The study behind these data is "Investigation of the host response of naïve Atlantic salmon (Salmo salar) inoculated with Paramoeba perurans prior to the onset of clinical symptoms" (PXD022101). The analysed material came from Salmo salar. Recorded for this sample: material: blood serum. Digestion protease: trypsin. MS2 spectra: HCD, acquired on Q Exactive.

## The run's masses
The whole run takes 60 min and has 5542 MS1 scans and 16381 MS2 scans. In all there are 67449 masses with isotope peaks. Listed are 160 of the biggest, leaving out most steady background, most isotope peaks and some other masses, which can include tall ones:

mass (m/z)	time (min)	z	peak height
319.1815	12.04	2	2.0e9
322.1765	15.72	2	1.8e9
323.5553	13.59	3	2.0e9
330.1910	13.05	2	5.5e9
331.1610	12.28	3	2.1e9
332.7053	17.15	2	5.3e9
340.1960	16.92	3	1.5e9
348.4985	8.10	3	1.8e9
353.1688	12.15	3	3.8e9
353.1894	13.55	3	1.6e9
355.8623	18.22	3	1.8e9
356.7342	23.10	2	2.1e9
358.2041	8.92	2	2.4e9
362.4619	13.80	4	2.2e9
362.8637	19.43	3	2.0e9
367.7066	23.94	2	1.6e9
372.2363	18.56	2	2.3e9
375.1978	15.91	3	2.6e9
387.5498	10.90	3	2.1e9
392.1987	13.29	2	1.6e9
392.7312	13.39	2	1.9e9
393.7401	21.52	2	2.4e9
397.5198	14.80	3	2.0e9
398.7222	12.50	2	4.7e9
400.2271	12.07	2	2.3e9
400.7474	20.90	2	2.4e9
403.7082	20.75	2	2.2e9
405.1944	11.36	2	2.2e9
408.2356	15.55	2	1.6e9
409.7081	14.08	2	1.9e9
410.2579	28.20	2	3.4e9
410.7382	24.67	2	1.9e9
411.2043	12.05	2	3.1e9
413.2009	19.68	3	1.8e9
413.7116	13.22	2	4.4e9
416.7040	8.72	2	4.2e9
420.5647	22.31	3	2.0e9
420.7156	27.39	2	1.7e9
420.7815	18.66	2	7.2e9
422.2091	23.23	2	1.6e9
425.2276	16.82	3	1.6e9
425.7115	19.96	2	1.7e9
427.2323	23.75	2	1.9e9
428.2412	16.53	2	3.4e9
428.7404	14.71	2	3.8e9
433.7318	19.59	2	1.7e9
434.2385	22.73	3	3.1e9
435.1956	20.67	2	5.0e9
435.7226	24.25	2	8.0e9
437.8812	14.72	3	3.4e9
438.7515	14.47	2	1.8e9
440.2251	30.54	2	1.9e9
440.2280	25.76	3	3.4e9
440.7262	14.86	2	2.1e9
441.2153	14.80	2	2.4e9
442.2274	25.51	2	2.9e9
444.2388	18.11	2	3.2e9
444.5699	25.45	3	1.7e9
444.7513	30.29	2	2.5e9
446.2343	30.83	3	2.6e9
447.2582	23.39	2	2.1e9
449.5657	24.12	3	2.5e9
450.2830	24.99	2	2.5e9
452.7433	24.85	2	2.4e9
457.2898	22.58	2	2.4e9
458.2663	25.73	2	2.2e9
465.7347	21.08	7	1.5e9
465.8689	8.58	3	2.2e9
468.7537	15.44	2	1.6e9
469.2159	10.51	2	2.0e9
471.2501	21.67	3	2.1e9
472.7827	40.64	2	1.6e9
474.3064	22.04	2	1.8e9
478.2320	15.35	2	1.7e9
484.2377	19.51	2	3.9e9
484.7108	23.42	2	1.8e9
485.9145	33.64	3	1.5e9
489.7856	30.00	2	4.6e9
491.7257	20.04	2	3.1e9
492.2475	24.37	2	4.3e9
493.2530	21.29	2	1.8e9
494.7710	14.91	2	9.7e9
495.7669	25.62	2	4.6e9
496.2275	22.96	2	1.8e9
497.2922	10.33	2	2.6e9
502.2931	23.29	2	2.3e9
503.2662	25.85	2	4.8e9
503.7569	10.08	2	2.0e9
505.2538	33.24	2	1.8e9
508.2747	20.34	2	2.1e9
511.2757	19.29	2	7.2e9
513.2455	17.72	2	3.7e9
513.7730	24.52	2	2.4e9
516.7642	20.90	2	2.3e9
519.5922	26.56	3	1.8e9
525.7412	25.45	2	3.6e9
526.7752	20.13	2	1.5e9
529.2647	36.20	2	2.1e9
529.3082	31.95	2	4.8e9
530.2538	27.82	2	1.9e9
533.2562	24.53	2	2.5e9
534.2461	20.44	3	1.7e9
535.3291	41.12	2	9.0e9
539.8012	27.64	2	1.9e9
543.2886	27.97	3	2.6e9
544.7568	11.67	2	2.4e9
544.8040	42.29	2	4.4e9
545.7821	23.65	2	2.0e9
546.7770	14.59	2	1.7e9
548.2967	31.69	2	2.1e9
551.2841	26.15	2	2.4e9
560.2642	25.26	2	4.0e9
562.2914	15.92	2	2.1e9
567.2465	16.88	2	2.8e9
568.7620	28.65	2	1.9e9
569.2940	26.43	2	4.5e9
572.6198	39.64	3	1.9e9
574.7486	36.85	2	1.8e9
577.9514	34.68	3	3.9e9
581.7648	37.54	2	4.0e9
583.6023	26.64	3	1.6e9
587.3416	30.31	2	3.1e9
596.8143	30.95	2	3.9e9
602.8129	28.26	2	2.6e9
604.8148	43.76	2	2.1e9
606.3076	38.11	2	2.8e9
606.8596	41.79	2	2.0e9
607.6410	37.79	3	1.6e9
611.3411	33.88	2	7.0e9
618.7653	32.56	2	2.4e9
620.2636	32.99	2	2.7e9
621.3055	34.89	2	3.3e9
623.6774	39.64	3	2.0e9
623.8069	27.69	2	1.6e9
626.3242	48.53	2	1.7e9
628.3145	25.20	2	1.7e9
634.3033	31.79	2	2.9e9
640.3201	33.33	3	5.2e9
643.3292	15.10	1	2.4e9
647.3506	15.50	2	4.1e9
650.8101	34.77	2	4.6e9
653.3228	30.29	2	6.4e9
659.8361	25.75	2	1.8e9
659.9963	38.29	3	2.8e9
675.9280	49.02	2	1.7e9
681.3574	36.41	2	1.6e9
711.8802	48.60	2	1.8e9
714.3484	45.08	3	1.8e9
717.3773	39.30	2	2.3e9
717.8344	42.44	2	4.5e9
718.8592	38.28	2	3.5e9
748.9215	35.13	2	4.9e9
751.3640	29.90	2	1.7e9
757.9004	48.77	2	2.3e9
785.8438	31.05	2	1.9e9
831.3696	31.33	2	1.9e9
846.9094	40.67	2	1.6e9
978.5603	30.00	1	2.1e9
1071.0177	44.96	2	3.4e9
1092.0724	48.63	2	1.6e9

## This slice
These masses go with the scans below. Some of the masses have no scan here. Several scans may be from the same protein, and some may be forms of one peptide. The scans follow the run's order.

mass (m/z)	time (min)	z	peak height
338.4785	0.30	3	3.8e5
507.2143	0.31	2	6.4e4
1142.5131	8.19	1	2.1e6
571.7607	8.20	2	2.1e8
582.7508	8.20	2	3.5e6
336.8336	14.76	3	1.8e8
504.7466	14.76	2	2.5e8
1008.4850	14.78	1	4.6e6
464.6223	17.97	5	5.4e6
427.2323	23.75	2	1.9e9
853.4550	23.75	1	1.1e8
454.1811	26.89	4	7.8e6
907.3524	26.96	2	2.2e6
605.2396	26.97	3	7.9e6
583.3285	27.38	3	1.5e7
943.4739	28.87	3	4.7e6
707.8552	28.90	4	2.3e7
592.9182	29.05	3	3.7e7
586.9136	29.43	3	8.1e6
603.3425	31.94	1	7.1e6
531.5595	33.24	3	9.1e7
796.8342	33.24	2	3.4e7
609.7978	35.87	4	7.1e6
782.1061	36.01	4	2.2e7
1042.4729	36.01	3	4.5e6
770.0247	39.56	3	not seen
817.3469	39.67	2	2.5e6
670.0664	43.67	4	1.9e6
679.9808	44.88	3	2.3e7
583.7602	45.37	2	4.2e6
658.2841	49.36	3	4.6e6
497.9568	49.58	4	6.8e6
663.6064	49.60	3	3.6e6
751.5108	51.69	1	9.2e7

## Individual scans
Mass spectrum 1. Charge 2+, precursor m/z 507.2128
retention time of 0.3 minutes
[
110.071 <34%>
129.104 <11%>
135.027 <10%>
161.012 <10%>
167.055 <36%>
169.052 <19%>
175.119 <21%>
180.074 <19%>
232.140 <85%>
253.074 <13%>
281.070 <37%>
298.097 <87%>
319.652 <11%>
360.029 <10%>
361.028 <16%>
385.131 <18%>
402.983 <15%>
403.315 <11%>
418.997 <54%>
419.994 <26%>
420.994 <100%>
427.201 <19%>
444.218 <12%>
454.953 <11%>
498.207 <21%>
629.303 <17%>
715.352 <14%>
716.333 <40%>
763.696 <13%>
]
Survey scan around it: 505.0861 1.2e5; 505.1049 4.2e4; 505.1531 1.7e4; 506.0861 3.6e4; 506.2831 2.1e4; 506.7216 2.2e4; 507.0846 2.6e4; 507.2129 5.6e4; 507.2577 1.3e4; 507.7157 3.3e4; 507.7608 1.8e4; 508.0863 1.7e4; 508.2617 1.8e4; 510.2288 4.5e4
Peptide matches:
1) C[+57.0215]HSANPN[+0.9840]GR - secure
What each peak is: 175.119 y1, 232.140 y2, 444.218 y4, 629.303 y6, 716.333 y7, 427.201 y8^2, 298.097 b2, 385.131 b3, 498.207 prec-H2O^2, 110.071 immonium H

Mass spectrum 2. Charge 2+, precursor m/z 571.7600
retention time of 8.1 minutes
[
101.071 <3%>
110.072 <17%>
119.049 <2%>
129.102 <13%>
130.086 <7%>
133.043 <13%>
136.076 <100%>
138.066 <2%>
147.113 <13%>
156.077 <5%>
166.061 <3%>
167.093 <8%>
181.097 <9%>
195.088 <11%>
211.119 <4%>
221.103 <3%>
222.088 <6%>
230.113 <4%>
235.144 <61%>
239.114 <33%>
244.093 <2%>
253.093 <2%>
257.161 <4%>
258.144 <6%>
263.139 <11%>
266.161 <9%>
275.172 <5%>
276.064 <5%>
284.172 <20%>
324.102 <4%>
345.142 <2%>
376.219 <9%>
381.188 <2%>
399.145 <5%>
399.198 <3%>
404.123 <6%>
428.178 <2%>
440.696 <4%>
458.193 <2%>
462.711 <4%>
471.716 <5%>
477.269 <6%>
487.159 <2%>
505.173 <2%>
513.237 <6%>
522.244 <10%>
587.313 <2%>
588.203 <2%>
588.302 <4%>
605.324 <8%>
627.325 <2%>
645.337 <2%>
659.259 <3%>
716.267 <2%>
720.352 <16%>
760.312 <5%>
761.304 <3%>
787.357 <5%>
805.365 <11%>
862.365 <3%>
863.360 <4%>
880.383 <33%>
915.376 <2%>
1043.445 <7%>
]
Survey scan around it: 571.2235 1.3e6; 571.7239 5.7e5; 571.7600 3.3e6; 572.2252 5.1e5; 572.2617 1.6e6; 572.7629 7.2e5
Peptide matches:
1) VYC[+57.0215]DQTTQK - secure
What each peak is: 147.113 y1, 275.172 y2, 376.219 y3, 477.269 y4, 605.324 y5, 720.352 y6, 880.383 y7, 440.696 y7^2, 1043.445 y8, 263.139 b2, 129.102 y1-H2O, 130.086 y1-NH3, 257.161 y2-H2O, 258.144 y2-NH3, 587.313 y5-H2O, 588.302 y5-NH3, 862.365 y7-H2O, 863.360 y7-NH3, 235.144 a2, 230.113 int. QT, 244.093 int. DQ, 276.064 int. C[+57.0215]D, 324.102 int. YC[+57.0215], 345.142 int. DQT, 404.123 int. C[+57.0215]DQ, 505.173 int. C[+57.0215]DQT, 101.071 immonium Q, 133.043 immonium C(cam), 136.076 immonium Y

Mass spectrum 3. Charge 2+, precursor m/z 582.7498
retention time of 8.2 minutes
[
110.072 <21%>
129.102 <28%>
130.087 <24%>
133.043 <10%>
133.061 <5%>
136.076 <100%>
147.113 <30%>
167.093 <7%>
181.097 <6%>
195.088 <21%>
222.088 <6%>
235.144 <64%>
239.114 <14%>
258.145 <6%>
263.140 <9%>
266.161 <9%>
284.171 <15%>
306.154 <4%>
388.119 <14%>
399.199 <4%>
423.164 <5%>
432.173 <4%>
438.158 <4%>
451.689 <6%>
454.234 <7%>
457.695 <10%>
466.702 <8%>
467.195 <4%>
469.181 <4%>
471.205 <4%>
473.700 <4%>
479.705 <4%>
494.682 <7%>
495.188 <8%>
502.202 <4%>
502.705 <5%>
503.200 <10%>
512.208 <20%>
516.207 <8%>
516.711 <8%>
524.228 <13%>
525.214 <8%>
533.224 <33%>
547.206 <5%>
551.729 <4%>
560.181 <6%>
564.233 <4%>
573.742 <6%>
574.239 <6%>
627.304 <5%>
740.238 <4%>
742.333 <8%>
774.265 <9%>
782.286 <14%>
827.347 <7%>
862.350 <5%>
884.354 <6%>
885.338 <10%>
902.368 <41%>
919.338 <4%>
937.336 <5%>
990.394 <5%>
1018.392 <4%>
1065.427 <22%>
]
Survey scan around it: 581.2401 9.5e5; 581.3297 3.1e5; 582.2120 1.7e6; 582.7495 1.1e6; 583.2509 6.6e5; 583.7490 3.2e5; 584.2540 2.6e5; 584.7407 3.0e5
Against scan 2, the neutral mass is about 21.98 Da heavier. The peaks in common include that scan's b2 and y1. Moved by the same mass, divided by the ion's charge: that scan's y6 to 742.333, y7 to 902.368, y7^2 to 451.689, y8 to 1065.427.
Peptide matches:
1) VYC[+57.0215]DQTTQK with a sodium ion in place of a proton (+21.982 Da); the site is not settled - probable
What each peak is: 147.113 y1, 742.333 y6, 902.368 y7, 451.689 y7^2, 1065.427 y8, 533.224 y8^2, 263.140 b2, 423.164 b3, 560.181 b4, 1018.392 b8, 129.102 y1-H2O, 130.087 y1-NH3, 258.145 y2-NH3, 884.354 y7-H2O, 885.338 y7-NH3, 235.144 a2, 990.394 a8, 573.742 prec-H2O^2, 574.239 prec-NH3^2, 133.043 immonium C(cam), 136.076 immonium Y

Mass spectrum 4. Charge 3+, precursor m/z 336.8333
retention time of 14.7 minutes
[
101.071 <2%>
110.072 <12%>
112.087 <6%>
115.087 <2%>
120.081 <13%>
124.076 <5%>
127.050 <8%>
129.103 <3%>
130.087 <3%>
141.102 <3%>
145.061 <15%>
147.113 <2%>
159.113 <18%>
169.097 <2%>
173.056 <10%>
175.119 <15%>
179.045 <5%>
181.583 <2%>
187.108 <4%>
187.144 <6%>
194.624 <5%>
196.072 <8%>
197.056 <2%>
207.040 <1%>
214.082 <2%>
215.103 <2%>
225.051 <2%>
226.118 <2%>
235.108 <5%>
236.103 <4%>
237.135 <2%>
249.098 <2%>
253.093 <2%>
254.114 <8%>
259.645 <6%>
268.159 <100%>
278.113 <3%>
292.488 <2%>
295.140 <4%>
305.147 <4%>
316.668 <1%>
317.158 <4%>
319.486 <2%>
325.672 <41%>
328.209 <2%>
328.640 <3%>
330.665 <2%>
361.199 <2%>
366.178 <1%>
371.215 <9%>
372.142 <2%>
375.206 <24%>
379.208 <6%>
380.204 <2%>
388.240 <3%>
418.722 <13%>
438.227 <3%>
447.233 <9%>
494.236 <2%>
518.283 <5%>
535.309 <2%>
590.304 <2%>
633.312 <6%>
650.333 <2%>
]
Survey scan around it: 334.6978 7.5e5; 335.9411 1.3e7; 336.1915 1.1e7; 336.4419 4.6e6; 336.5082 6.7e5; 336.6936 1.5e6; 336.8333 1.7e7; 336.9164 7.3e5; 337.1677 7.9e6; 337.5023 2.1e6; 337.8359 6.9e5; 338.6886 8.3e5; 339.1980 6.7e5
Peptide matches:
1) DGSVDFGRR - secure
What each peak is: 175.119 y1, 388.240 y3, 194.624 y3^2, 535.309 y4, 268.159 y4^2, 650.333 y5, 325.672 y5^2, 375.206 y6^2, 418.722 y7^2, 447.233 y8^2, 173.056 b2, 371.215 y3-NH3, 518.283 y4-NH3, 259.645 y4-NH3^2, 633.312 y5-NH3, 316.668 y5-H2O^2, 317.158 y5-NH3^2, 438.227 y8-H2O^2, 145.061 a2, 159.113 int. SV-CO, 169.097 int. SV-H2O, 187.108 int. SV, 215.103 int. VD, 361.199 int. FGR, 112.087 immonium R-NH3, 120.081 immonium F

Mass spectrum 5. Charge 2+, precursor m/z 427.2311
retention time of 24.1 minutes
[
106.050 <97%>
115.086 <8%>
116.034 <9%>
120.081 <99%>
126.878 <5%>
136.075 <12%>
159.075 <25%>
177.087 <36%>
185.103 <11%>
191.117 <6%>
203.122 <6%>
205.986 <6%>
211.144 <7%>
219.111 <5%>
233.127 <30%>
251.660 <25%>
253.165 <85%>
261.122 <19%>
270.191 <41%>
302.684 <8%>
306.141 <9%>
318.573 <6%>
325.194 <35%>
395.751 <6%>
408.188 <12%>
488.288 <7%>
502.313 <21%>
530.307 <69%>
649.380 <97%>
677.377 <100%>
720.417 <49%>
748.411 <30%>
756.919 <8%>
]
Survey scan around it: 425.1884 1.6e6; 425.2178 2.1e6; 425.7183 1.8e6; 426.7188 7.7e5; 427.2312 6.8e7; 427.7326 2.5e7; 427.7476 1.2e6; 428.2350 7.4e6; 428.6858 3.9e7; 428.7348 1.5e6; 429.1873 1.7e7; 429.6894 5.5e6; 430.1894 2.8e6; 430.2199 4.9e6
Peptide matches:
1) IRPYFAS - probable
What each peak is: 106.050 y1, 177.087 y2, 270.191 b2, 530.307 b4, 677.377 b5, 748.411 b6, 159.075 y2-H2O, 306.141 y3-H2O, 253.165 b2-NH3, 502.313 a4, 649.380 a5, 720.417 a6, 191.117 int. FA-CO, 219.111 int. FA, 233.127 int. PY-CO, 261.122 int. PY, 408.188 int. PYF, 120.081 immonium F, 136.075 immonium Y

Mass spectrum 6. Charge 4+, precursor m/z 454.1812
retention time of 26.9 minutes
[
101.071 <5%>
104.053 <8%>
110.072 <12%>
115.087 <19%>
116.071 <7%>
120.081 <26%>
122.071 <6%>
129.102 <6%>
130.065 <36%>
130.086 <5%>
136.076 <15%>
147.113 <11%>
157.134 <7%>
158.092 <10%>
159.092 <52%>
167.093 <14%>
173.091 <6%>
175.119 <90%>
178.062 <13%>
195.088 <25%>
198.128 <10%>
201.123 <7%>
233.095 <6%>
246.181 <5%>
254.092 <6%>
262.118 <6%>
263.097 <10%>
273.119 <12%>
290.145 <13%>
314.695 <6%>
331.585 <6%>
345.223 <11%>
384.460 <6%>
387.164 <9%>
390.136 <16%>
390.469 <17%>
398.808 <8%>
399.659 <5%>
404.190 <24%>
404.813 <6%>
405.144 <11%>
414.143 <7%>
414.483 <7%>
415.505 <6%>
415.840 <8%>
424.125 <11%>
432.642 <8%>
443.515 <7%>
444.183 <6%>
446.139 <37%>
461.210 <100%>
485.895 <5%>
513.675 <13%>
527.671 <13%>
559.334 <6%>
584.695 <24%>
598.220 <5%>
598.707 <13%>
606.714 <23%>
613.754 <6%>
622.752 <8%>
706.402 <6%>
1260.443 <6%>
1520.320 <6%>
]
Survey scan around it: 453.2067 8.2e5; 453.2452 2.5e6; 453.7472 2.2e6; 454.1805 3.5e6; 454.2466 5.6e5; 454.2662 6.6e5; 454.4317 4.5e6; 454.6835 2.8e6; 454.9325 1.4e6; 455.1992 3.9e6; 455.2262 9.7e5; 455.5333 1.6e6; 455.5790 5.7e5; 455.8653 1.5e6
Peptide matches:
1) GHC[+57.0215]NTPGEYWLGNDR and a calcium ion in place of two protons (+37.947 Da), position not fixed by the fragments - probable
What each peak is: 175.119 y1, 290.145 y2, 404.190 y3, 461.210 y4, 622.752 y10^2, 195.088 b2, 178.062 b3^2, 446.139 b8^2, 527.671 b9^2, 158.092 y1-NH3, 273.119 y2-NH3, 387.164 y3-NH3, 444.183 y4-NH3, 613.754 y10-H2O^2, 167.093 a2, 110.072 immonium H, 136.076 immonium Y, 159.092 immonium W

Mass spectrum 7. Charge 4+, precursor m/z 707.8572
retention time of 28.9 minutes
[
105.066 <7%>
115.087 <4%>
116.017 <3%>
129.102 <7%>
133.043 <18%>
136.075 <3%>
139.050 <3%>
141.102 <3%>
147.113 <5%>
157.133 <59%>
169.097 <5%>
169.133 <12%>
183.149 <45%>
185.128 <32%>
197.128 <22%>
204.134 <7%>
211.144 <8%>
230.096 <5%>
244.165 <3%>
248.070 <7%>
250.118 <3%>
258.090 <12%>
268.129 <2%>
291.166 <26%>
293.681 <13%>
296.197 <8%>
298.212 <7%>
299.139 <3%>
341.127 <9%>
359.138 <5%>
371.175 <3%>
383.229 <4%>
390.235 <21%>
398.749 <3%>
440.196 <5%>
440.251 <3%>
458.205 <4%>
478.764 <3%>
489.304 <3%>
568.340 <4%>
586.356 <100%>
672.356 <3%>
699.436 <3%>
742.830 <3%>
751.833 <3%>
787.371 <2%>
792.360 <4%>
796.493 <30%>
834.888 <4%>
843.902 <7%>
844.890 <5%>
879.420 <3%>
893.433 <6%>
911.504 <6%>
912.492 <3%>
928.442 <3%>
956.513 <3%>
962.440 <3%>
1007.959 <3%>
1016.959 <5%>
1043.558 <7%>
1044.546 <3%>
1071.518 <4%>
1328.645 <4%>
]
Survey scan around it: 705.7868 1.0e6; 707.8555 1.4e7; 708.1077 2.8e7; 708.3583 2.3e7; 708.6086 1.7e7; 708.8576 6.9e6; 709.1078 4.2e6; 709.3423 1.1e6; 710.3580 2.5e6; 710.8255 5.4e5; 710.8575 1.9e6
Peptide matches:
1) AILAQREEC[+57.0215]KEPC[+57.0215]TVSC[+57.0215]PIPVVSGK - secure
What each peak is: 147.113 y1, 204.134 y2, 291.166 y3, 390.235 y4, 489.304 y5, 586.356 y6, 293.681 y6^2, 699.436 y7, 796.493 y8, 398.749 y8^2, 956.513 y9, 478.764 y9^2, 1043.558 y10, 185.128 b2, 298.212 b3, 911.504 b8, 1071.518 b9, 1328.645 b11, 843.902 b14^2, 893.433 b15^2, 1016.959 b17^2, 129.102 y1-H2O, 568.340 y6-H2O, 834.888 b14-H2O^2, 928.442 b16-NH3^2, 1007.959 b17-H2O^2, 157.133 a2, 169.133 int. PV-CO, 183.149 int. PI-CO, 197.128 int. PV, 211.144 int. PI, 230.096 int. PC[+57.0215]-CO, 248.070 int. SC[+57.0215], 258.090 int. PC[+57.0215], 296.197 int. PVV, 341.127 int. PC[+57.0215]T-H2O, 359.138 int. PC[+57.0215]T, 371.175 int. C[+57.0215]PI, 383.229 int. PVVS, 440.251 int. PVVSG, 458.205 int. PC[+57.0215]TV, 133.043 immonium C(cam)

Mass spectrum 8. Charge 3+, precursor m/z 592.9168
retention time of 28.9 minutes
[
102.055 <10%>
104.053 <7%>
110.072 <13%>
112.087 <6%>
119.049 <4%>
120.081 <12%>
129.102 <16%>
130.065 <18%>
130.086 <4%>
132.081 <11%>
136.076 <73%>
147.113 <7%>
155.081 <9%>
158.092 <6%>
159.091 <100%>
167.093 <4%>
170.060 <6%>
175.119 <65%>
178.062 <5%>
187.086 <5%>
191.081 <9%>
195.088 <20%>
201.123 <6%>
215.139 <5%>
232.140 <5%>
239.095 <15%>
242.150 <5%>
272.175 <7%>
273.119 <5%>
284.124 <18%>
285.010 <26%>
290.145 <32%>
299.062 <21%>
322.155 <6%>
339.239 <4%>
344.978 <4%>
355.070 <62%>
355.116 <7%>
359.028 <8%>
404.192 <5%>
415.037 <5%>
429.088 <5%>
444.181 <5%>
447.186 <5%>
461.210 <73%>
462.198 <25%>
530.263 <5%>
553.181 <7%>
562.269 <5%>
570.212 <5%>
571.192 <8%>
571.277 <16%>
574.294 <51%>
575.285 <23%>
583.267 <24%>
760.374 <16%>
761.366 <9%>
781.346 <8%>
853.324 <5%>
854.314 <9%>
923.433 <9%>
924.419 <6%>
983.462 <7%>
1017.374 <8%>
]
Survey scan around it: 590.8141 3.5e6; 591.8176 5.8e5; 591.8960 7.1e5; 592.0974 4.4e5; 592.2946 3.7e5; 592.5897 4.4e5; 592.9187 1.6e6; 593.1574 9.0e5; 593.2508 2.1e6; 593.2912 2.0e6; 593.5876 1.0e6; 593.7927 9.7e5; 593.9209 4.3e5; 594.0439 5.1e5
Relative to scan 6, the neutral mass is about 36.97 Da lighter. Shared peaks include that scan's b2, b3^2, y1, y2, y3 and y4.
Peptide matches:
1) GHC[+57.0215]N[+0.9840]TPGEYWLGNDR - probable
What each peak is: 175.119 y1, 290.145 y2, 404.192 y3, 461.210 y4, 574.294 y5, 760.374 y6, 923.433 y7, 195.088 b2, 355.116 b3, 178.062 b3^2, 571.192 b5, 854.314 b8, 1017.374 b9, 158.092 y1-NH3, 273.119 y2-NH3, 444.181 y4-NH3, 553.181 b5-H2O, 167.093 a2, 155.081 int. PG, 284.124 int. PGE, 447.186 int. PGEY, 102.055 immonium E, 110.072 immonium H, 112.087 immonium R-NH3, 136.076 immonium Y, 159.091 immonium W

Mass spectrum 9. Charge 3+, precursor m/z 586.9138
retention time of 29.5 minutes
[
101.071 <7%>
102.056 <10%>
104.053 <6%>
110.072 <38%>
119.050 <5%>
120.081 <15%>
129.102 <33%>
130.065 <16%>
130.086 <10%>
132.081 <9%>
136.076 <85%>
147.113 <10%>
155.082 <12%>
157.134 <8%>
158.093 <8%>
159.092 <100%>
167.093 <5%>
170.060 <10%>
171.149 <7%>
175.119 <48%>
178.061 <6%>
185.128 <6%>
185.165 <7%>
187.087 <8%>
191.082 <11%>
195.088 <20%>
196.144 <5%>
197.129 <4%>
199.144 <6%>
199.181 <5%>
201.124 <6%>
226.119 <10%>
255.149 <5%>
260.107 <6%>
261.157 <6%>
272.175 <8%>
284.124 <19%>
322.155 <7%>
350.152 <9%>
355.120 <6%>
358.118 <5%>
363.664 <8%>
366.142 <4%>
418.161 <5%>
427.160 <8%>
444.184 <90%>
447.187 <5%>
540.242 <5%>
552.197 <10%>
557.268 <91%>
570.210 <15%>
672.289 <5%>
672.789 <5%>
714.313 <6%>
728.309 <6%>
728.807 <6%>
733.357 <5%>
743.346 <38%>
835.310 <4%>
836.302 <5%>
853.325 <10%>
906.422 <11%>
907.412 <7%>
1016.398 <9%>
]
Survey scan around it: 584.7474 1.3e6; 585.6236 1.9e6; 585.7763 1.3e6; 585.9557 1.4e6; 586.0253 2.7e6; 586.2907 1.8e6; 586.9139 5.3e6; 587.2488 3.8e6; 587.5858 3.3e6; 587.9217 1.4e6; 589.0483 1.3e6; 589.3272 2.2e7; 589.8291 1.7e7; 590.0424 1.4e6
Compared with scan 8, this peptide measures about 18.01 Da lighter. The peaks in common include scan 8's b2, b3, b3^2 and y1.
Peptide matches:
1) GHC[+57.0215]NTPGEYWLGN[-17.0265]DR - favoured
What each peak is: 175.119 y1, 444.184 y4, 557.268 y5, 743.346 y6, 195.088 b2, 355.120 b3, 178.061 b3^2, 570.210 b5, 853.325 b8, 1016.398 b9, 158.093 y1-NH3, 540.242 y5-NH3, 363.664 y6-NH3^2, 552.197 b5-H2O, 835.310 b8-H2O, 836.302 b8-NH3, 418.161 b8-H2O^2, 167.093 a2, 155.082 int. PG, 284.124 int. PGE, 322.155 int. YW-CO, 350.152 int. YW, 447.187 int. PGEY, 102.056 immonium E, 110.072 immonium H, 136.076 immonium Y, 159.092 immonium W

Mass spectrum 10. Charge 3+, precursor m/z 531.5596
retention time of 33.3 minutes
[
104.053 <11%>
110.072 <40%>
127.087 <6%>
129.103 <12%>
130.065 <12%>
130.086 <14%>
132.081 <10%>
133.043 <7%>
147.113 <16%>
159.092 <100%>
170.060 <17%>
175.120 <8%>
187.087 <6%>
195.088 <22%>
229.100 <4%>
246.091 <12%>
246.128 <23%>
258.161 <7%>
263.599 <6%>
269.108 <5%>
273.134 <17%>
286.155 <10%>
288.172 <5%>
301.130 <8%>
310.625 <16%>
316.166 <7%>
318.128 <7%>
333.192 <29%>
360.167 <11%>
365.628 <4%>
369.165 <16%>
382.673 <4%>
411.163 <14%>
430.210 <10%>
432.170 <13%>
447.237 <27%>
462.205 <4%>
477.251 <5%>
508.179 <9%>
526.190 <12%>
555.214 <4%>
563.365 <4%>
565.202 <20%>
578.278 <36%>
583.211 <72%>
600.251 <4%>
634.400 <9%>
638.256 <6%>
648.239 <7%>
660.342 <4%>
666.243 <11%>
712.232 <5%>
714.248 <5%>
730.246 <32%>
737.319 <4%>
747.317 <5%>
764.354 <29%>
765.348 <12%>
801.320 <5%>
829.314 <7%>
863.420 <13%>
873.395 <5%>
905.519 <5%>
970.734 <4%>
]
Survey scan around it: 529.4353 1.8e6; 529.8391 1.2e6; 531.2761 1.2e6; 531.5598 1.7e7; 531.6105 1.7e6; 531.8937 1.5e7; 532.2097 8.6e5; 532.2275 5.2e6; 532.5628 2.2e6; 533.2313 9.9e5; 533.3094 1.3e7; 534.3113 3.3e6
Peptide matches:
1) HGTDDGM[+15.9949]VWMNWK - secure
What each peak is: 147.113 y1, 333.192 y2, 447.237 y3, 578.278 y4, 764.354 y5, 863.420 y6, 195.088 b2, 411.163 b4, 526.190 b5, 263.599 b5^2, 583.211 b6, 730.246 b7, 365.628 b7^2, 829.314 b8, 129.103 y1-H2O, 130.086 y1-NH3, 316.166 y2-NH3, 430.210 y3-NH3, 508.179 b5-H2O, 565.202 b6-H2O, 712.232 b7-H2O, 555.214 a6, 801.320 a8, 246.091 int. MN, 258.161 int. VW-CO, 273.134 int. NW-CO, 286.155 int. VW, 301.130 int. NW, 318.128 int. WM, 432.170 int. WMN, 104.053 immonium M, 110.072 immonium H, 159.092 immonium W

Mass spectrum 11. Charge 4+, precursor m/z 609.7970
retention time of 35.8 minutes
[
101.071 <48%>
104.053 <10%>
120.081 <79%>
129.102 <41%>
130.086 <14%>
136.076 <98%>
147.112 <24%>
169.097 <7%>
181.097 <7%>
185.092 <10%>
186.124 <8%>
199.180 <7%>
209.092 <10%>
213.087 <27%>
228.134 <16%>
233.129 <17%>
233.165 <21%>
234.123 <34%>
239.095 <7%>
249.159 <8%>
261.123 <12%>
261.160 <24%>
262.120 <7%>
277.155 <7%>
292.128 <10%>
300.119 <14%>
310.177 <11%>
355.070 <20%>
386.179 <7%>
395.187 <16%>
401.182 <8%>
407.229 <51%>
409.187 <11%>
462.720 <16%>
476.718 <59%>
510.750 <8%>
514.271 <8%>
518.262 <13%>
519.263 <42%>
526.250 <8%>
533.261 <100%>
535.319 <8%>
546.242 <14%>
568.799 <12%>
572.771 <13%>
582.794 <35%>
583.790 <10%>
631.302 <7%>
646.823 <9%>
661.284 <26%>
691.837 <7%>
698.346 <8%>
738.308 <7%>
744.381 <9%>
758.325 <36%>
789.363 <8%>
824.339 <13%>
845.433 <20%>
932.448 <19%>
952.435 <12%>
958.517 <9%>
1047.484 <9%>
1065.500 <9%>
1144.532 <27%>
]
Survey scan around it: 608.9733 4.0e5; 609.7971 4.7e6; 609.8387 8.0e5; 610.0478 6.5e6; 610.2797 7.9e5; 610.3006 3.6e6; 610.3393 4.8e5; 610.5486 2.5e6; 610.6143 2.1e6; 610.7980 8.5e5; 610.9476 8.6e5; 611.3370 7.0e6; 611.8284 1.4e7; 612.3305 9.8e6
Peptide matches:
1) KGGRDSGMYLVQPDSFYQPYK - secure
What each peak is: 147.112 y1, 310.177 y2, 407.229 y3, 698.346 y5, 932.448 y7, 1047.484 y8, 1144.532 y9, 572.771 y9^2, 186.124 b2, 514.271 b5, 789.363 b8, 395.187 b8^2, 952.435 b9, 476.718 b9^2, 1065.500 b10, 533.261 b10^2, 582.794 b11^2, 646.823 b12^2, 129.102 y1-H2O, 130.086 y1-NH3, 518.262 y4-NH3, 169.097 b2-NH3, 386.179 b8-H2O^2, 185.092 int. PD-CO, 213.087 int. PD, 228.134 int. VQ, 233.129 int. PY-CO, 249.159 int. YL-CO, 261.123 int. PY, 277.155 int. YL, 292.128 int. YQ, 300.119 int. PDS, 738.308 int. PDSFYQ, 101.071 immonium Q, 104.053 immonium M, 120.081 immonium F, 136.076 immonium Y

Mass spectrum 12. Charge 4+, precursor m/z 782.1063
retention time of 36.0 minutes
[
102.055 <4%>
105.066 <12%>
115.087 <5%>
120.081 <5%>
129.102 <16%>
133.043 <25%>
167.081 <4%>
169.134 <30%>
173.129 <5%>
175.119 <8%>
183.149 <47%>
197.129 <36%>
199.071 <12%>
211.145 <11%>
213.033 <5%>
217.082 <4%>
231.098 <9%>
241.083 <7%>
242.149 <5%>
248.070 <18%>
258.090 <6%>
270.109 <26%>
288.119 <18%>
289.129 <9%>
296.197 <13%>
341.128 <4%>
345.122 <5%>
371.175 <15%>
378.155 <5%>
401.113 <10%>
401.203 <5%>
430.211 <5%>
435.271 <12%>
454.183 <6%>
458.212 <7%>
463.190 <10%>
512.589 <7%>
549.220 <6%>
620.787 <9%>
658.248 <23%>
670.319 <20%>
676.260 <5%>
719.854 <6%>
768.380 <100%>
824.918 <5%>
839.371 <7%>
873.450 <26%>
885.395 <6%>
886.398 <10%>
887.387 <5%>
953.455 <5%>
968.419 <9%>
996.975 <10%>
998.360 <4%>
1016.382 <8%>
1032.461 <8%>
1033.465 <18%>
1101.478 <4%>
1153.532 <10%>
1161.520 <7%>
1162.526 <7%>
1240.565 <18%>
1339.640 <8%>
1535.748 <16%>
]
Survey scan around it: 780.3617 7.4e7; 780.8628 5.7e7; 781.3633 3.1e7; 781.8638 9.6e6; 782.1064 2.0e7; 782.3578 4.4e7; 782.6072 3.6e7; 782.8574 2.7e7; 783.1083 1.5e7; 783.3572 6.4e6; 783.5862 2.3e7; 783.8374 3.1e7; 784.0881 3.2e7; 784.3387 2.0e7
Peptide matches:
1) EEC[+57.0215]KEPC[+57.0215]TVSC[+57.0215]PIPVVSGKEC[+57.0215]EDIFR - secure
What each peak is: 175.119 y1, 435.271 y3, 839.371 y6, 968.419 y7, 1153.532 y9, 1240.565 y10, 620.787 y10^2, 1339.640 y11, 670.319 y11^2, 719.854 y12^2, 1535.748 y13, 768.380 y13^2, 512.589 y13^3, 824.918 y14^2, 873.450 y15^2, 953.455 y16^2, 996.975 y17^2, 676.260 b5, 241.083 b2-H2O, 401.113 b3-H2O, 658.248 b5-H2O, 378.155 b6-H2O^2, 1016.382 b8-H2O, 102.055 a1, 231.098 a2, 169.134 int. PV-CO, 183.149 int. PI-CO, 197.129 int. PV, 211.145 int. PI, 248.070 int. SC[+57.0215], 258.090 int. PC[+57.0215], 296.197 int. PVV, 345.122 int. SC[+57.0215]P, 371.175 int. C[+57.0215]PI, 120.081 immonium F, 133.043 immonium C(cam)

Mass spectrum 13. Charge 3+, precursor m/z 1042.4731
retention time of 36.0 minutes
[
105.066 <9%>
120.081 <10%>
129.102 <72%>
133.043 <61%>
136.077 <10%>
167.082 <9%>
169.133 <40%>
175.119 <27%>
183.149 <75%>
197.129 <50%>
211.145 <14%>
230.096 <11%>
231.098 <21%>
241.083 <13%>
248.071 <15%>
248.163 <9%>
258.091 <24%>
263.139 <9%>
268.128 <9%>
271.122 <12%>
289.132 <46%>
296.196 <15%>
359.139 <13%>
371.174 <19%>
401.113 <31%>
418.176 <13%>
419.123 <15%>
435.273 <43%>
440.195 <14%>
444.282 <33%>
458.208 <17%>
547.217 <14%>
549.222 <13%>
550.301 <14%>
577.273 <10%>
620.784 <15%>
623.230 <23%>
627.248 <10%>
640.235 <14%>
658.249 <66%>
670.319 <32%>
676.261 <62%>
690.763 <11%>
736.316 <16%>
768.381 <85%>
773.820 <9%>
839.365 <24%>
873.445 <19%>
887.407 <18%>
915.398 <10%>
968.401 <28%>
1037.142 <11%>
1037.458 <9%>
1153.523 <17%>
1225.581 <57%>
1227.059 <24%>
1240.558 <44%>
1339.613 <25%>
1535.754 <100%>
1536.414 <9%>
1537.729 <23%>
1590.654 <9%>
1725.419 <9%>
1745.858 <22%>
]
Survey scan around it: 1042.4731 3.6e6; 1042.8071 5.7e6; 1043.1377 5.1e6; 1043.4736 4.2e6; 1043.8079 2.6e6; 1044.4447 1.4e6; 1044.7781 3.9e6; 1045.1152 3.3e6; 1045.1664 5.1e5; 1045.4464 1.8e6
Same neutral mass as scan 12, in a different charge state and at about the same time. Recurring here: scan 12's y9, y10, y10^2, y11, y11^2, y13, y13^2 and y15^2.
Peptide matches:
1) EEC[+57.0215]KEPC[+57.0215]TVSC[+57.0215]PIPVVSGKEC[+57.0215]EDIFR - secure
What each peak is: 175.119 y1, 435.273 y3, 550.301 y4, 839.365 y6, 968.401 y7, 1153.523 y9, 577.273 y9^2, 1240.558 y10, 620.784 y10^2, 1339.613 y11, 670.319 y11^2, 1535.754 y13, 768.381 y13^2, 1745.858 y15, 873.445 y15^2, 1225.581 y21^2, 419.123 b3, 547.217 b4, 676.261 b5, 690.763 b11^2, 1590.654 b13, 241.083 b2-H2O, 401.113 b3-H2O, 658.249 b5-H2O, 231.098 a2, 169.133 int. PV-CO, 183.149 int. PI-CO, 197.129 int. PV, 211.145 int. PI, 230.096 int. PC[+57.0215]-CO, 248.071 int. SC[+57.0215], 258.091 int. PC[+57.0215], 289.132 int. C[+57.0215]K, 296.196 int. PVV, 359.139 int. PC[+57.0215]T, 371.174 int. C[+57.0215]PI, 418.176 int. EC[+57.0215]K, 458.208 int. PC[+57.0215]TV, 120.081 immonium F, 133.043 immonium C(cam)

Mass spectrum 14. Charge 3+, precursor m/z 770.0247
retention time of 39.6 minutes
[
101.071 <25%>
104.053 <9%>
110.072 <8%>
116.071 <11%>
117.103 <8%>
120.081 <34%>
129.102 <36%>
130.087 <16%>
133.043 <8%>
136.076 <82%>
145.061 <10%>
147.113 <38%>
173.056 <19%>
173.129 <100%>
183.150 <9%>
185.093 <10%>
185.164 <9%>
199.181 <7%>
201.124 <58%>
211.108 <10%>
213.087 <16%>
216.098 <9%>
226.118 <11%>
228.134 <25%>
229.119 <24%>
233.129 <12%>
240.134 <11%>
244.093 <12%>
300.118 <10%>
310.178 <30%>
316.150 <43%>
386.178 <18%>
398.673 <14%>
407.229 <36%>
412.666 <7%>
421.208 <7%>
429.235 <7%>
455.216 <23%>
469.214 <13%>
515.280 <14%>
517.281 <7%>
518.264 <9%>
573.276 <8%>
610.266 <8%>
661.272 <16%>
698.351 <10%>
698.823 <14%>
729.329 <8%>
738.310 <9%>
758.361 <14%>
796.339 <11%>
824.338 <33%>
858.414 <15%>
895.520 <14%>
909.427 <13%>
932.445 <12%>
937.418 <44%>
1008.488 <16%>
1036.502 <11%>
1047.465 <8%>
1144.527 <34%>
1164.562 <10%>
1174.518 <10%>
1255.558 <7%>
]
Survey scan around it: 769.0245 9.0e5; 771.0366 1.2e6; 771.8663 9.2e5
Relative to scan 11, this peptide measures about 128.11 Da lighter. Shared peaks include scan 11's y1, y2, y3, y5, y7, y8 and y9. Moved by the same mass, divided by the ion's charge: scan 11's b8 to 661.272 (b7 here), b9 to 824.338 (b8 here), b9^2 to 412.666 (b8^2 here), b10^2 to 469.214 (b9^2 here).
Peptide matches:
1) GGRDSGMYLVQPDSFYQPYK - secure
What each peak is: 147.113 y1, 310.178 y2, 407.229 y3, 698.351 y5, 932.445 y7, 1047.465 y8, 1144.527 y9, 386.178 b4, 661.272 b7, 824.338 b8, 412.666 b8^2, 937.418 b9, 469.214 b9^2, 1036.502 b10, 1164.562 b11, 129.102 y1-H2O, 130.087 y1-NH3, 518.264 y4-NH3, 1255.558 y10-NH3, 909.427 y15-H2O^2, 796.339 a8, 1008.488 a10, 145.061 int. SG, 185.093 int. PD-CO, 213.087 int. PD, 226.118 int. QP, 228.134 int. VQ, 300.118 int. PDS, 738.310 int. PDSFYQ, 101.071 immonium Q, 104.053 immonium M, 120.081 immonium F, 136.076 immonium Y

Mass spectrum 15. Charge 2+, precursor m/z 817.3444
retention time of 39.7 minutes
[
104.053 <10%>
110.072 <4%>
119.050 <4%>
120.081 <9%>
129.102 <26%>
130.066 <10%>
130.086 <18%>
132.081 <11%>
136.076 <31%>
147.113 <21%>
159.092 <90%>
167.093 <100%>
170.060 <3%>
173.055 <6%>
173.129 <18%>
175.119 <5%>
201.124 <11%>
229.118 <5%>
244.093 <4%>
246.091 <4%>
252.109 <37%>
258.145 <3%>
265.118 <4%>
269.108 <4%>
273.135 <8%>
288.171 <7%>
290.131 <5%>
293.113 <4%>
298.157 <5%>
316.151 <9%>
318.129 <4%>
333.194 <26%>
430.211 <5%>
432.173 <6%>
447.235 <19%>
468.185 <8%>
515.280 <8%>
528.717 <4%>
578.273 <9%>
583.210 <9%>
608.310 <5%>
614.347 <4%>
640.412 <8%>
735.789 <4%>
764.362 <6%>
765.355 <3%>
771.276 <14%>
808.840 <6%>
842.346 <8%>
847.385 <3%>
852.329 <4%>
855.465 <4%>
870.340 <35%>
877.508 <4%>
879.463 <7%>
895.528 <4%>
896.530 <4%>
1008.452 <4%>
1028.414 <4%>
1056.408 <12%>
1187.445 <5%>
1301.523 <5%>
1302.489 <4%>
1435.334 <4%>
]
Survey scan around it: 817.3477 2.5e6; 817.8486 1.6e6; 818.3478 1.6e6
Compared with scan 10, this peptide measures about 41.02 Da heavier. Recurring here: that scan's y1, y2, y3, y4 and y5. Shifted by that mass: that scan's b7 to 771.276, b8 to 870.340.
Peptide matches:
1) H[+57.0215]GTDDGMVWMNWK - favoured
2) [+57.0215]-HGTDDGMVWMNWK - outside chance
The site of the modification is ambiguous.
What each peak is (top candidate): 147.113 y1, 333.194 y2, 447.235 y3, 578.273 y4, 764.362 y5, 252.109 b2, 468.185 b4, 583.210 b5, 771.276 b7, 870.340 b8, 1056.408 b9, 528.717 b9^2, 1187.445 b10, 1301.523 b11, 129.102 y1-H2O, 130.086 y1-NH3, 430.211 y3-NH3, 852.329 b8-H2O, 735.789 b12-NH3^2, 167.093 a1, 842.346 a8, 808.840 prec-NH3^2, 173.055 int. DG, 246.091 int. MN, 290.131 int. WM-CO, 318.129 int. WM, 432.173 int. WMN, 104.053 immonium M, 110.072 immonium H, 159.092 immonium W

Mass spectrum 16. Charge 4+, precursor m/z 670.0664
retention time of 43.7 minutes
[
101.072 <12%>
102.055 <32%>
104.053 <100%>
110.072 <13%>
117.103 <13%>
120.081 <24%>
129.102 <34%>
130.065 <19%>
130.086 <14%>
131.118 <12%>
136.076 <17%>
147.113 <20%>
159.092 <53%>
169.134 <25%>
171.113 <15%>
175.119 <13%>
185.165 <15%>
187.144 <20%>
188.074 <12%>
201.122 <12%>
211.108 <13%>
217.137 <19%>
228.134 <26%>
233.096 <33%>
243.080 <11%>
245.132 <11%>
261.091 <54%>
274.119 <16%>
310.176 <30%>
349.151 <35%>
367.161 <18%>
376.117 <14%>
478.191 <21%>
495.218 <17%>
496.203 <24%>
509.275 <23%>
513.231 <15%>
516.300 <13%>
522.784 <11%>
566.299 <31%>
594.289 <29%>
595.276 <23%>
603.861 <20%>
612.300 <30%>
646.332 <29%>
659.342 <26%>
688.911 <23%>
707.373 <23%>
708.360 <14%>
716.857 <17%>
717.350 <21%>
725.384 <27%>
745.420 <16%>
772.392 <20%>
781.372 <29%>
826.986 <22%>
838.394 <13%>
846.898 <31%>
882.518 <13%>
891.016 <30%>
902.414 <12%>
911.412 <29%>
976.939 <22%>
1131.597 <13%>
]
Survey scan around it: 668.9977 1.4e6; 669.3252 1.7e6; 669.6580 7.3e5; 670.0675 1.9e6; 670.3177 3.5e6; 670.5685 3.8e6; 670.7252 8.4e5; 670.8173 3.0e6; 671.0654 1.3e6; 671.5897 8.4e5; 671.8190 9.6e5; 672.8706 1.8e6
Peptide matches:
1) QGPTEVLMEMEDWSGNKVHAQYK - secure
What each peak is: 147.113 y1, 310.176 y2, 509.275 y4, 646.332 y5, 522.784 y9^2, 1131.597 y10, 566.299 y10^2, 659.342 y11^2, 716.857 y12^2, 781.372 y13^2, 846.898 y14^2, 911.412 y15^2, 976.939 y16^2, 513.231 b5, 612.300 b6, 725.384 b7, 129.102 y1-H2O, 130.086 y1-NH3, 211.108 y3-NH3^2, 838.394 y14-NH3^2, 902.414 y15-H2O^2, 367.161 b4-NH3, 495.218 b5-H2O, 496.203 b5-NH3, 594.289 b6-H2O, 595.276 b6-NH3, 707.373 b7-H2O, 708.360 b7-NH3, 101.072 a1, 217.137 int. LM-CO, 233.096 int. ME-CO, 243.080 int. ME-H2O, 245.132 int. LM, 261.091 int. ME, 274.119 int. WS, 376.117 int. MED, 102.055 immonium E, 104.053 immonium M, 110.072 immonium H, 136.076 immonium Y, 159.092 immonium W

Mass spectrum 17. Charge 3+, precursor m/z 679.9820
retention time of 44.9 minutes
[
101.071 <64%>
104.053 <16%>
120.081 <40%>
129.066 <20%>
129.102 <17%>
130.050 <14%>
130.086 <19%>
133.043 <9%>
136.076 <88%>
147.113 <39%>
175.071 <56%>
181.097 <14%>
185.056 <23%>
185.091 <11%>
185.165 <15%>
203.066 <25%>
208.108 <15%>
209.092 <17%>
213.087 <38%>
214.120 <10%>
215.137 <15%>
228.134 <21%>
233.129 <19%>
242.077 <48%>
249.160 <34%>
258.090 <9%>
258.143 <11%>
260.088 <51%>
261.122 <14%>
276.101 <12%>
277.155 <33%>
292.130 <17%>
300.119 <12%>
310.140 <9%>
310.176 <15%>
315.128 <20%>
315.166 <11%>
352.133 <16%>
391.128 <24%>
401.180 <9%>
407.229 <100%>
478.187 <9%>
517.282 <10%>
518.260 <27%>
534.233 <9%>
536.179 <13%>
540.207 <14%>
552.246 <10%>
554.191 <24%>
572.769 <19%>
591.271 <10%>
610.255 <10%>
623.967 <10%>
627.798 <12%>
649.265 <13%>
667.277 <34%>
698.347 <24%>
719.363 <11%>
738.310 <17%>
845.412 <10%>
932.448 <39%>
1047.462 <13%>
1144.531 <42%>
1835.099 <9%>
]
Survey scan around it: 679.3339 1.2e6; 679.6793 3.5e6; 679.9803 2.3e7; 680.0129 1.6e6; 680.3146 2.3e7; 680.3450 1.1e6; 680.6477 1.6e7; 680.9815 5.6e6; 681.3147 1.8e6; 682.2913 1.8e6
Compared with scan 14, this peptide measures about 270.13 Da lighter. Shared peaks include that scan's y1, y2, y3, y5, y7 and y9. Moved by the same mass: that scan's b9 to 667.277 (b6 here).
Peptide matches:
1) DSGMYLVQPDSFYQPYK - secure
What each peak is: 147.113 y1, 310.176 y2, 407.229 y3, 698.347 y5, 845.412 y6, 932.448 y7, 1144.531 y9, 572.769 y9^2, 203.066 b2, 260.088 b3, 391.128 b4, 554.191 b5, 667.277 b6, 129.102 y1-H2O, 130.086 y1-NH3, 518.260 y4-NH3, 627.798 y10-H2O^2, 185.056 b2-H2O, 242.077 b3-H2O, 536.179 b5-H2O, 649.265 b6-H2O, 175.071 a2, 185.091 int. PD-CO, 213.087 int. PD, 228.134 int. VQ, 233.129 int. PY-CO, 249.160 int. YL-CO, 258.090 int. SGM-H2O, 261.122 int. PY, 276.101 int. SGM, 277.155 int. YL, 292.130 int. YQ, 300.119 int. PDS, 352.133 int. GMY, 552.246 int. YQPY, 738.310 int. PDSFYQ, 101.071 immonium Q, 104.053 immonium M, 120.081 immonium F, 136.076 immonium Y

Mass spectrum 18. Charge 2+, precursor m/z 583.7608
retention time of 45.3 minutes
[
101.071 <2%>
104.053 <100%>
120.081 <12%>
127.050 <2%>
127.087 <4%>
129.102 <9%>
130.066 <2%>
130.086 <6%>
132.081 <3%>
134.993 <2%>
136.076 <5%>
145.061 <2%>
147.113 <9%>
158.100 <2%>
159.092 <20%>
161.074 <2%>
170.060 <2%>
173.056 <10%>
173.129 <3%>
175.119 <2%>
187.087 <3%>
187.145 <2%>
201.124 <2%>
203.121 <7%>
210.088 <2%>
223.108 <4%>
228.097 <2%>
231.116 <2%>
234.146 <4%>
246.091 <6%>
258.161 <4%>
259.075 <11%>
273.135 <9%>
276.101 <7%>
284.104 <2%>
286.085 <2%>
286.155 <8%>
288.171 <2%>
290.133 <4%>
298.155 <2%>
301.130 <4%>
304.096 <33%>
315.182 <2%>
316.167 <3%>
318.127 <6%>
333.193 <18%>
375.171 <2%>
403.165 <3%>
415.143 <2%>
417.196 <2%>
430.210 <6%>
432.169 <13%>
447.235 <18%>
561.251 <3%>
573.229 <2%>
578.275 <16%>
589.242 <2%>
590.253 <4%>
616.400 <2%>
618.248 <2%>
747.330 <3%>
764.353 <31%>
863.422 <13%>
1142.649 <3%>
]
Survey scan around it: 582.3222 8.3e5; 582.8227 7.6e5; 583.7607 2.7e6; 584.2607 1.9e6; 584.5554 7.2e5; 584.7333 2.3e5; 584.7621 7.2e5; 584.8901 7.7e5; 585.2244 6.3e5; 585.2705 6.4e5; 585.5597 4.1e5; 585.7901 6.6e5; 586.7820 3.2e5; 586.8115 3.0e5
Relative to scan 10, the neutral mass is about 426.15 Da lighter. Shared peaks include scan 10's y1, y2, y3, y4, y5 and y6. Moved by the same mass: that scan's b7 to 304.096 (b3 here), b8 to 403.165 (b4 here).
Peptide matches:
1) DGMVWMNWK - secure
What each peak is: 147.113 y1, 333.193 y2, 447.235 y3, 578.275 y4, 764.353 y5, 863.422 y6, 173.056 b2, 304.096 b3, 403.165 b4, 589.242 b5, 129.102 y1-H2O, 130.086 y1-NH3, 315.182 y2-H2O, 316.167 y2-NH3, 430.210 y3-NH3, 561.251 y4-NH3, 747.330 y5-NH3, 286.085 b3-H2O, 145.061 a2, 276.101 a3, 375.171 a4, 203.121 int. MV-CO, 231.116 int. MV, 246.091 int. MN, 258.161 int. VW-CO, 273.135 int. NW-CO, 286.155 int. VW, 290.133 int. WM-CO, 301.130 int. NW, 318.127 int. WM, 417.196 int. MVW, 432.169 int. WMN, 618.248 int. WMNW, 104.053 immonium M, 159.092 immonium W

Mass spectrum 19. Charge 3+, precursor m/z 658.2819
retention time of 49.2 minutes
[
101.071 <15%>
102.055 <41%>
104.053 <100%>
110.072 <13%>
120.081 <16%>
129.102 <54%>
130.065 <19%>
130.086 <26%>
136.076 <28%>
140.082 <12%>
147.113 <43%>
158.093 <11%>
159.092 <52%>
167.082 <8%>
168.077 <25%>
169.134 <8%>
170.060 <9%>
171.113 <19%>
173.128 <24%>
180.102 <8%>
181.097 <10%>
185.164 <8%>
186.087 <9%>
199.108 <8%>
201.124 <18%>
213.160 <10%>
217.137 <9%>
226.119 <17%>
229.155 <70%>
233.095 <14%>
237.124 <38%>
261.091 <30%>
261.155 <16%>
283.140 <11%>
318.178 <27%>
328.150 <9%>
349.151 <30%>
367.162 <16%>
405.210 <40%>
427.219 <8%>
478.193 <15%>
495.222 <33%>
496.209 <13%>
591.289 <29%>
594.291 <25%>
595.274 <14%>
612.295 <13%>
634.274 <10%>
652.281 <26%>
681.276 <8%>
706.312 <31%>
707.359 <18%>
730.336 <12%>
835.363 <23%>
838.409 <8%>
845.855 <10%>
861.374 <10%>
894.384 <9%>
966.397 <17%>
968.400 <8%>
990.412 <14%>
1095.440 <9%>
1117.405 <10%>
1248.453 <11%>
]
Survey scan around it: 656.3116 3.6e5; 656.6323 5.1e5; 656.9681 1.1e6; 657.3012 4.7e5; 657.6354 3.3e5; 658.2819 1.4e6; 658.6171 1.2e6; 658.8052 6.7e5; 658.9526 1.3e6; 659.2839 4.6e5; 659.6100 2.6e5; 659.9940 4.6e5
Peptide matches:
1) QGPTEVLMEMEDWSGNK, carrying a sodium ion in place of a proton (+21.982 Da) at an undetermined site - probable
What each peak is: 147.113 y1, 261.155 y2, 318.178 y3, 405.210 y4, 591.289 y5, 706.312 y6, 835.363 y7, 966.397 y8, 1117.405 y9, 1248.453 y10, 681.276 y11^2, 845.855 y14^2, 894.384 y15^2, 186.087 b2, 283.140 b3, 612.295 b6, 129.102 y1-H2O, 130.086 y1-NH3, 168.077 b2-H2O, 367.162 b4-NH3, 495.222 b5-H2O, 496.209 b5-NH3, 594.291 b6-H2O, 595.274 b6-NH3, 838.409 b8-H2O, 990.412 b9-NH3, 101.071 a1, 158.093 a2, 652.281 prec-H2O^3, 171.113 int. PT-CO, 181.097 int. PT-H2O, 185.164 int. VL-CO, 199.108 int. PT, 213.160 int. VL, 233.095 int. ME-CO, 261.091 int. ME, 328.150 int. PTE, 427.219 int. PTEV, 102.055 immonium E, 104.053 immonium M, 159.092 immonium W

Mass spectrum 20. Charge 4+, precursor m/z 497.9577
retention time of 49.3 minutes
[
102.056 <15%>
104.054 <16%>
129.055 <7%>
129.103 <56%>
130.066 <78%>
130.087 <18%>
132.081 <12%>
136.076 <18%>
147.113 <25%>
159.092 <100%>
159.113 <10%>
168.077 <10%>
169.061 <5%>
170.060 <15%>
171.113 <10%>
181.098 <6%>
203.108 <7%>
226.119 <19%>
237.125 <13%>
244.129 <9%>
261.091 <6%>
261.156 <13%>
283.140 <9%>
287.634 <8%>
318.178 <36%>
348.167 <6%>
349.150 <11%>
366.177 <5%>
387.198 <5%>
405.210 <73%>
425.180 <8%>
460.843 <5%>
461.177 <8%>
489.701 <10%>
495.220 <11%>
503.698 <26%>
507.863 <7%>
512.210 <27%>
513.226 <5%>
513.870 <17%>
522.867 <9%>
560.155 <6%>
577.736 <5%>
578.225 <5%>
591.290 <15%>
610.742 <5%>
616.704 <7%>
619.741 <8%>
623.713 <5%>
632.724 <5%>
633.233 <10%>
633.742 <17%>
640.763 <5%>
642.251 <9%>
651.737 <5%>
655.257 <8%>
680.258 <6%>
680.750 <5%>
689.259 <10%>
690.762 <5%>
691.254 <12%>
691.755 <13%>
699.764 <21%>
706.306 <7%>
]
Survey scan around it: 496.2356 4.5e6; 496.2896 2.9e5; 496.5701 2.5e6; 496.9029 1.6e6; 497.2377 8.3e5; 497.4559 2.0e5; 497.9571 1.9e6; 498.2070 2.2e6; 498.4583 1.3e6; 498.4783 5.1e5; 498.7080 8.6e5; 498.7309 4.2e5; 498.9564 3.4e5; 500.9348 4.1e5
Compared with scan 19, this peptide measures about 15.98 Da heavier. The peaks in common include scan 19's b3, y1, y2, y3, y4 and y5. Shifted by that mass, divided by the ion's charge: that scan's y11^2 to 689.259.
Peptide matches:
1) QGPTEVLMEMEDWSGNK with a potassium ion in place of a proton (+37.956 Da) (unlocalised) - probable
What each peak is: 147.113 y1, 261.156 y2, 318.178 y3, 405.210 y4, 203.108 y4^2, 591.290 y5, 632.724 y10^2, 689.259 y11^2, 283.140 b3, 513.226 b5, 129.103 y1-H2O, 130.087 y1-NH3, 244.129 y2-NH3, 387.198 y4-H2O, 287.634 y5-NH3^2, 623.713 y10-H2O^2, 680.258 y11-H2O^2, 680.750 y11-NH3^2, 168.077 b2-H2O, 169.061 b2-NH3, 366.177 b4-H2O, 495.220 b5-H2O, 261.091 int. ME, 102.056 immonium E, 104.054 immonium M, 159.092 immonium W

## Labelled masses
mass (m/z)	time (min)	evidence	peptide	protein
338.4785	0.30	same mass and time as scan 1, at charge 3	C[+57.0215]HSANPN[+0.9840]GR	Fibrinogen beta chain (A0A1S3NAJ7)
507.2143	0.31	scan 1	C[+57.0215]HSANPN[+0.9840]GR	Fibrinogen beta chain (A0A1S3NAJ7)
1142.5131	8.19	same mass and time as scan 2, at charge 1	VYC[+57.0215]DQTTQK	Fibrinogen beta chain (A0A1S3NAJ7)
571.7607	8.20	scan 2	VYC[+57.0215]DQTTQK	Fibrinogen beta chain (A0A1S3NAJ7)
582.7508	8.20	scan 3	VYC[+57.0215]DQTTQK, carrying a sodium ion in place of a proton (+21.982 Da) at an undetermined site	Fibrinogen beta chain (A0A1S3NAJ7)
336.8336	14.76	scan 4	DGSVDFGRR	Fibrinogen beta chain (A0A1S3NAJ7)
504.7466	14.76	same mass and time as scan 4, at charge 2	DGSVDFGRR	Fibrinogen beta chain (A0A1S3NAJ7)
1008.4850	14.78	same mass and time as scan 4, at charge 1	DGSVDFGRR	Fibrinogen beta chain (A0A1S3NAJ7)
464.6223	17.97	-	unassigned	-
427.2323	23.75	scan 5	IRPYFAS	Fibrinogen beta chain (A0A1S3NAJ7)
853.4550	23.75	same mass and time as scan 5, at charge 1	IRPYFAS	Fibrinogen beta chain (A0A1S3NAJ7)
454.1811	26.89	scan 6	GHC[+57.0215]NTPGEYWLGNDR with a calcium ion in place of two protons (+37.947 Da); the site is not settled	Fibrinogen beta chain (A0A1S3NAJ7)
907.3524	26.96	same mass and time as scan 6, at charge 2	GHC[+57.0215]NTPGEYWLGNDR plus a calcium ion in place of two protons (+37.947 Da), site not determined	Fibrinogen beta chain (A0A1S3NAJ7)
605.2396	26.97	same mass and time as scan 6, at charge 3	GHC[+57.0215]NTPGEYWLGNDR plus a calcium ion in place of two protons (+37.947 Da), site not determined	Fibrinogen beta chain (A0A1S3NAJ7)
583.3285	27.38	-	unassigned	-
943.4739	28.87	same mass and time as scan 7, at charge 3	AILAQREEC[+57.0215]KEPC[+57.0215]TVSC[+57.0215]PIPVVSGK	Fibrinogen beta chain (A0A1S3NAJ7)
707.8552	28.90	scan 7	AILAQREEC[+57.0215]KEPC[+57.0215]TVSC[+57.0215]PIPVVSGK	Fibrinogen beta chain (A0A1S3NAJ7)
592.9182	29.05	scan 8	GHC[+57.0215]N[+0.9840]TPGEYWLGNDR	Fibrinogen beta chain (A0A1S3NAJ7)
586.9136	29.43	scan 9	GHC[+57.0215]NTPGEYWLGN[-17.0265]DR (uncertain)	Fibrinogen beta chain (A0A1S3NAJ7), if the peptide is right
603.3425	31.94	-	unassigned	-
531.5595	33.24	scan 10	HGTDDGM[+15.9949]VWMNWK	Fibrinogen beta chain (A0A1S3NAJ7)
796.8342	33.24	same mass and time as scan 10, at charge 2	HGTDDGM[+15.9949]VWMNWK	Fibrinogen beta chain (A0A1S3NAJ7)
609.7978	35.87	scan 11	KGGRDSGMYLVQPDSFYQPYK	Fibrinogen beta chain (A0A1S3NAJ7)
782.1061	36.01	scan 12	EEC[+57.0215]KEPC[+57.0215]TVSC[+57.0215]PIPVVSGKEC[+57.0215]EDIFR	Fibrinogen beta chain (A0A1S3NAJ7)
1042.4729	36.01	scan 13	EEC[+57.0215]KEPC[+57.0215]TVSC[+57.0215]PIPVVSGKEC[+57.0215]EDIFR	Fibrinogen beta chain (A0A1S3NAJ7)
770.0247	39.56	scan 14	GGRDSGMYLVQPDSFYQPYK	Fibrinogen beta chain (A0A1S3NAJ7)
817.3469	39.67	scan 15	H[+57.0215]GTDDGMVWMNWK (uncertain)	Fibrinogen beta chain (A0A1S3NAJ7), if the peptide is right
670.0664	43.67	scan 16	QGPTEVLMEMEDWSGNKVHAQYK	Fibrinogen beta chain (A0A1S3NAJ7)
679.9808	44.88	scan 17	DSGMYLVQPDSFYQPYK	Fibrinogen beta chain (A0A1S3NAJ7)
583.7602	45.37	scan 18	DGMVWMNWK	Fibrinogen beta chain (A0A1S3NAJ7)
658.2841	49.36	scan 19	QGPTEVLMEMEDWSGNK with a sodium ion in place of a proton (+21.982 Da); the site is not settled	Fibrinogen beta chain (A0A1S3NAJ7)
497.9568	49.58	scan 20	QGPTEVLMEMEDWSGNK + a potassium ion in place of a proton (+37.956 Da) (site open)	Fibrinogen beta chain (A0A1S3NAJ7)
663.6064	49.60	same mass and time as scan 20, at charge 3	QGPTEVLMEMEDWSGNK, carrying a potassium ion in place of a proton (+37.956 Da) at an undetermined site	Fibrinogen beta chain (A0A1S3NAJ7)
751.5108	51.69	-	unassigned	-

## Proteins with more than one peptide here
- Scans 1, 2, 3, 4, 5, 6, 7, 8, 10, 11, 12, 13, 14, 16, 17, 18, 19 and 20: 14 peptides of Fibrinogen beta chain (LOC106578170, A0A1S3NAJ7). These scans cover residues 211-272, 283-291, 309-323, 330-352, 432-440, 454-466 and 479-485 of its 486 residues. Scans 9 and 15 may belong here too.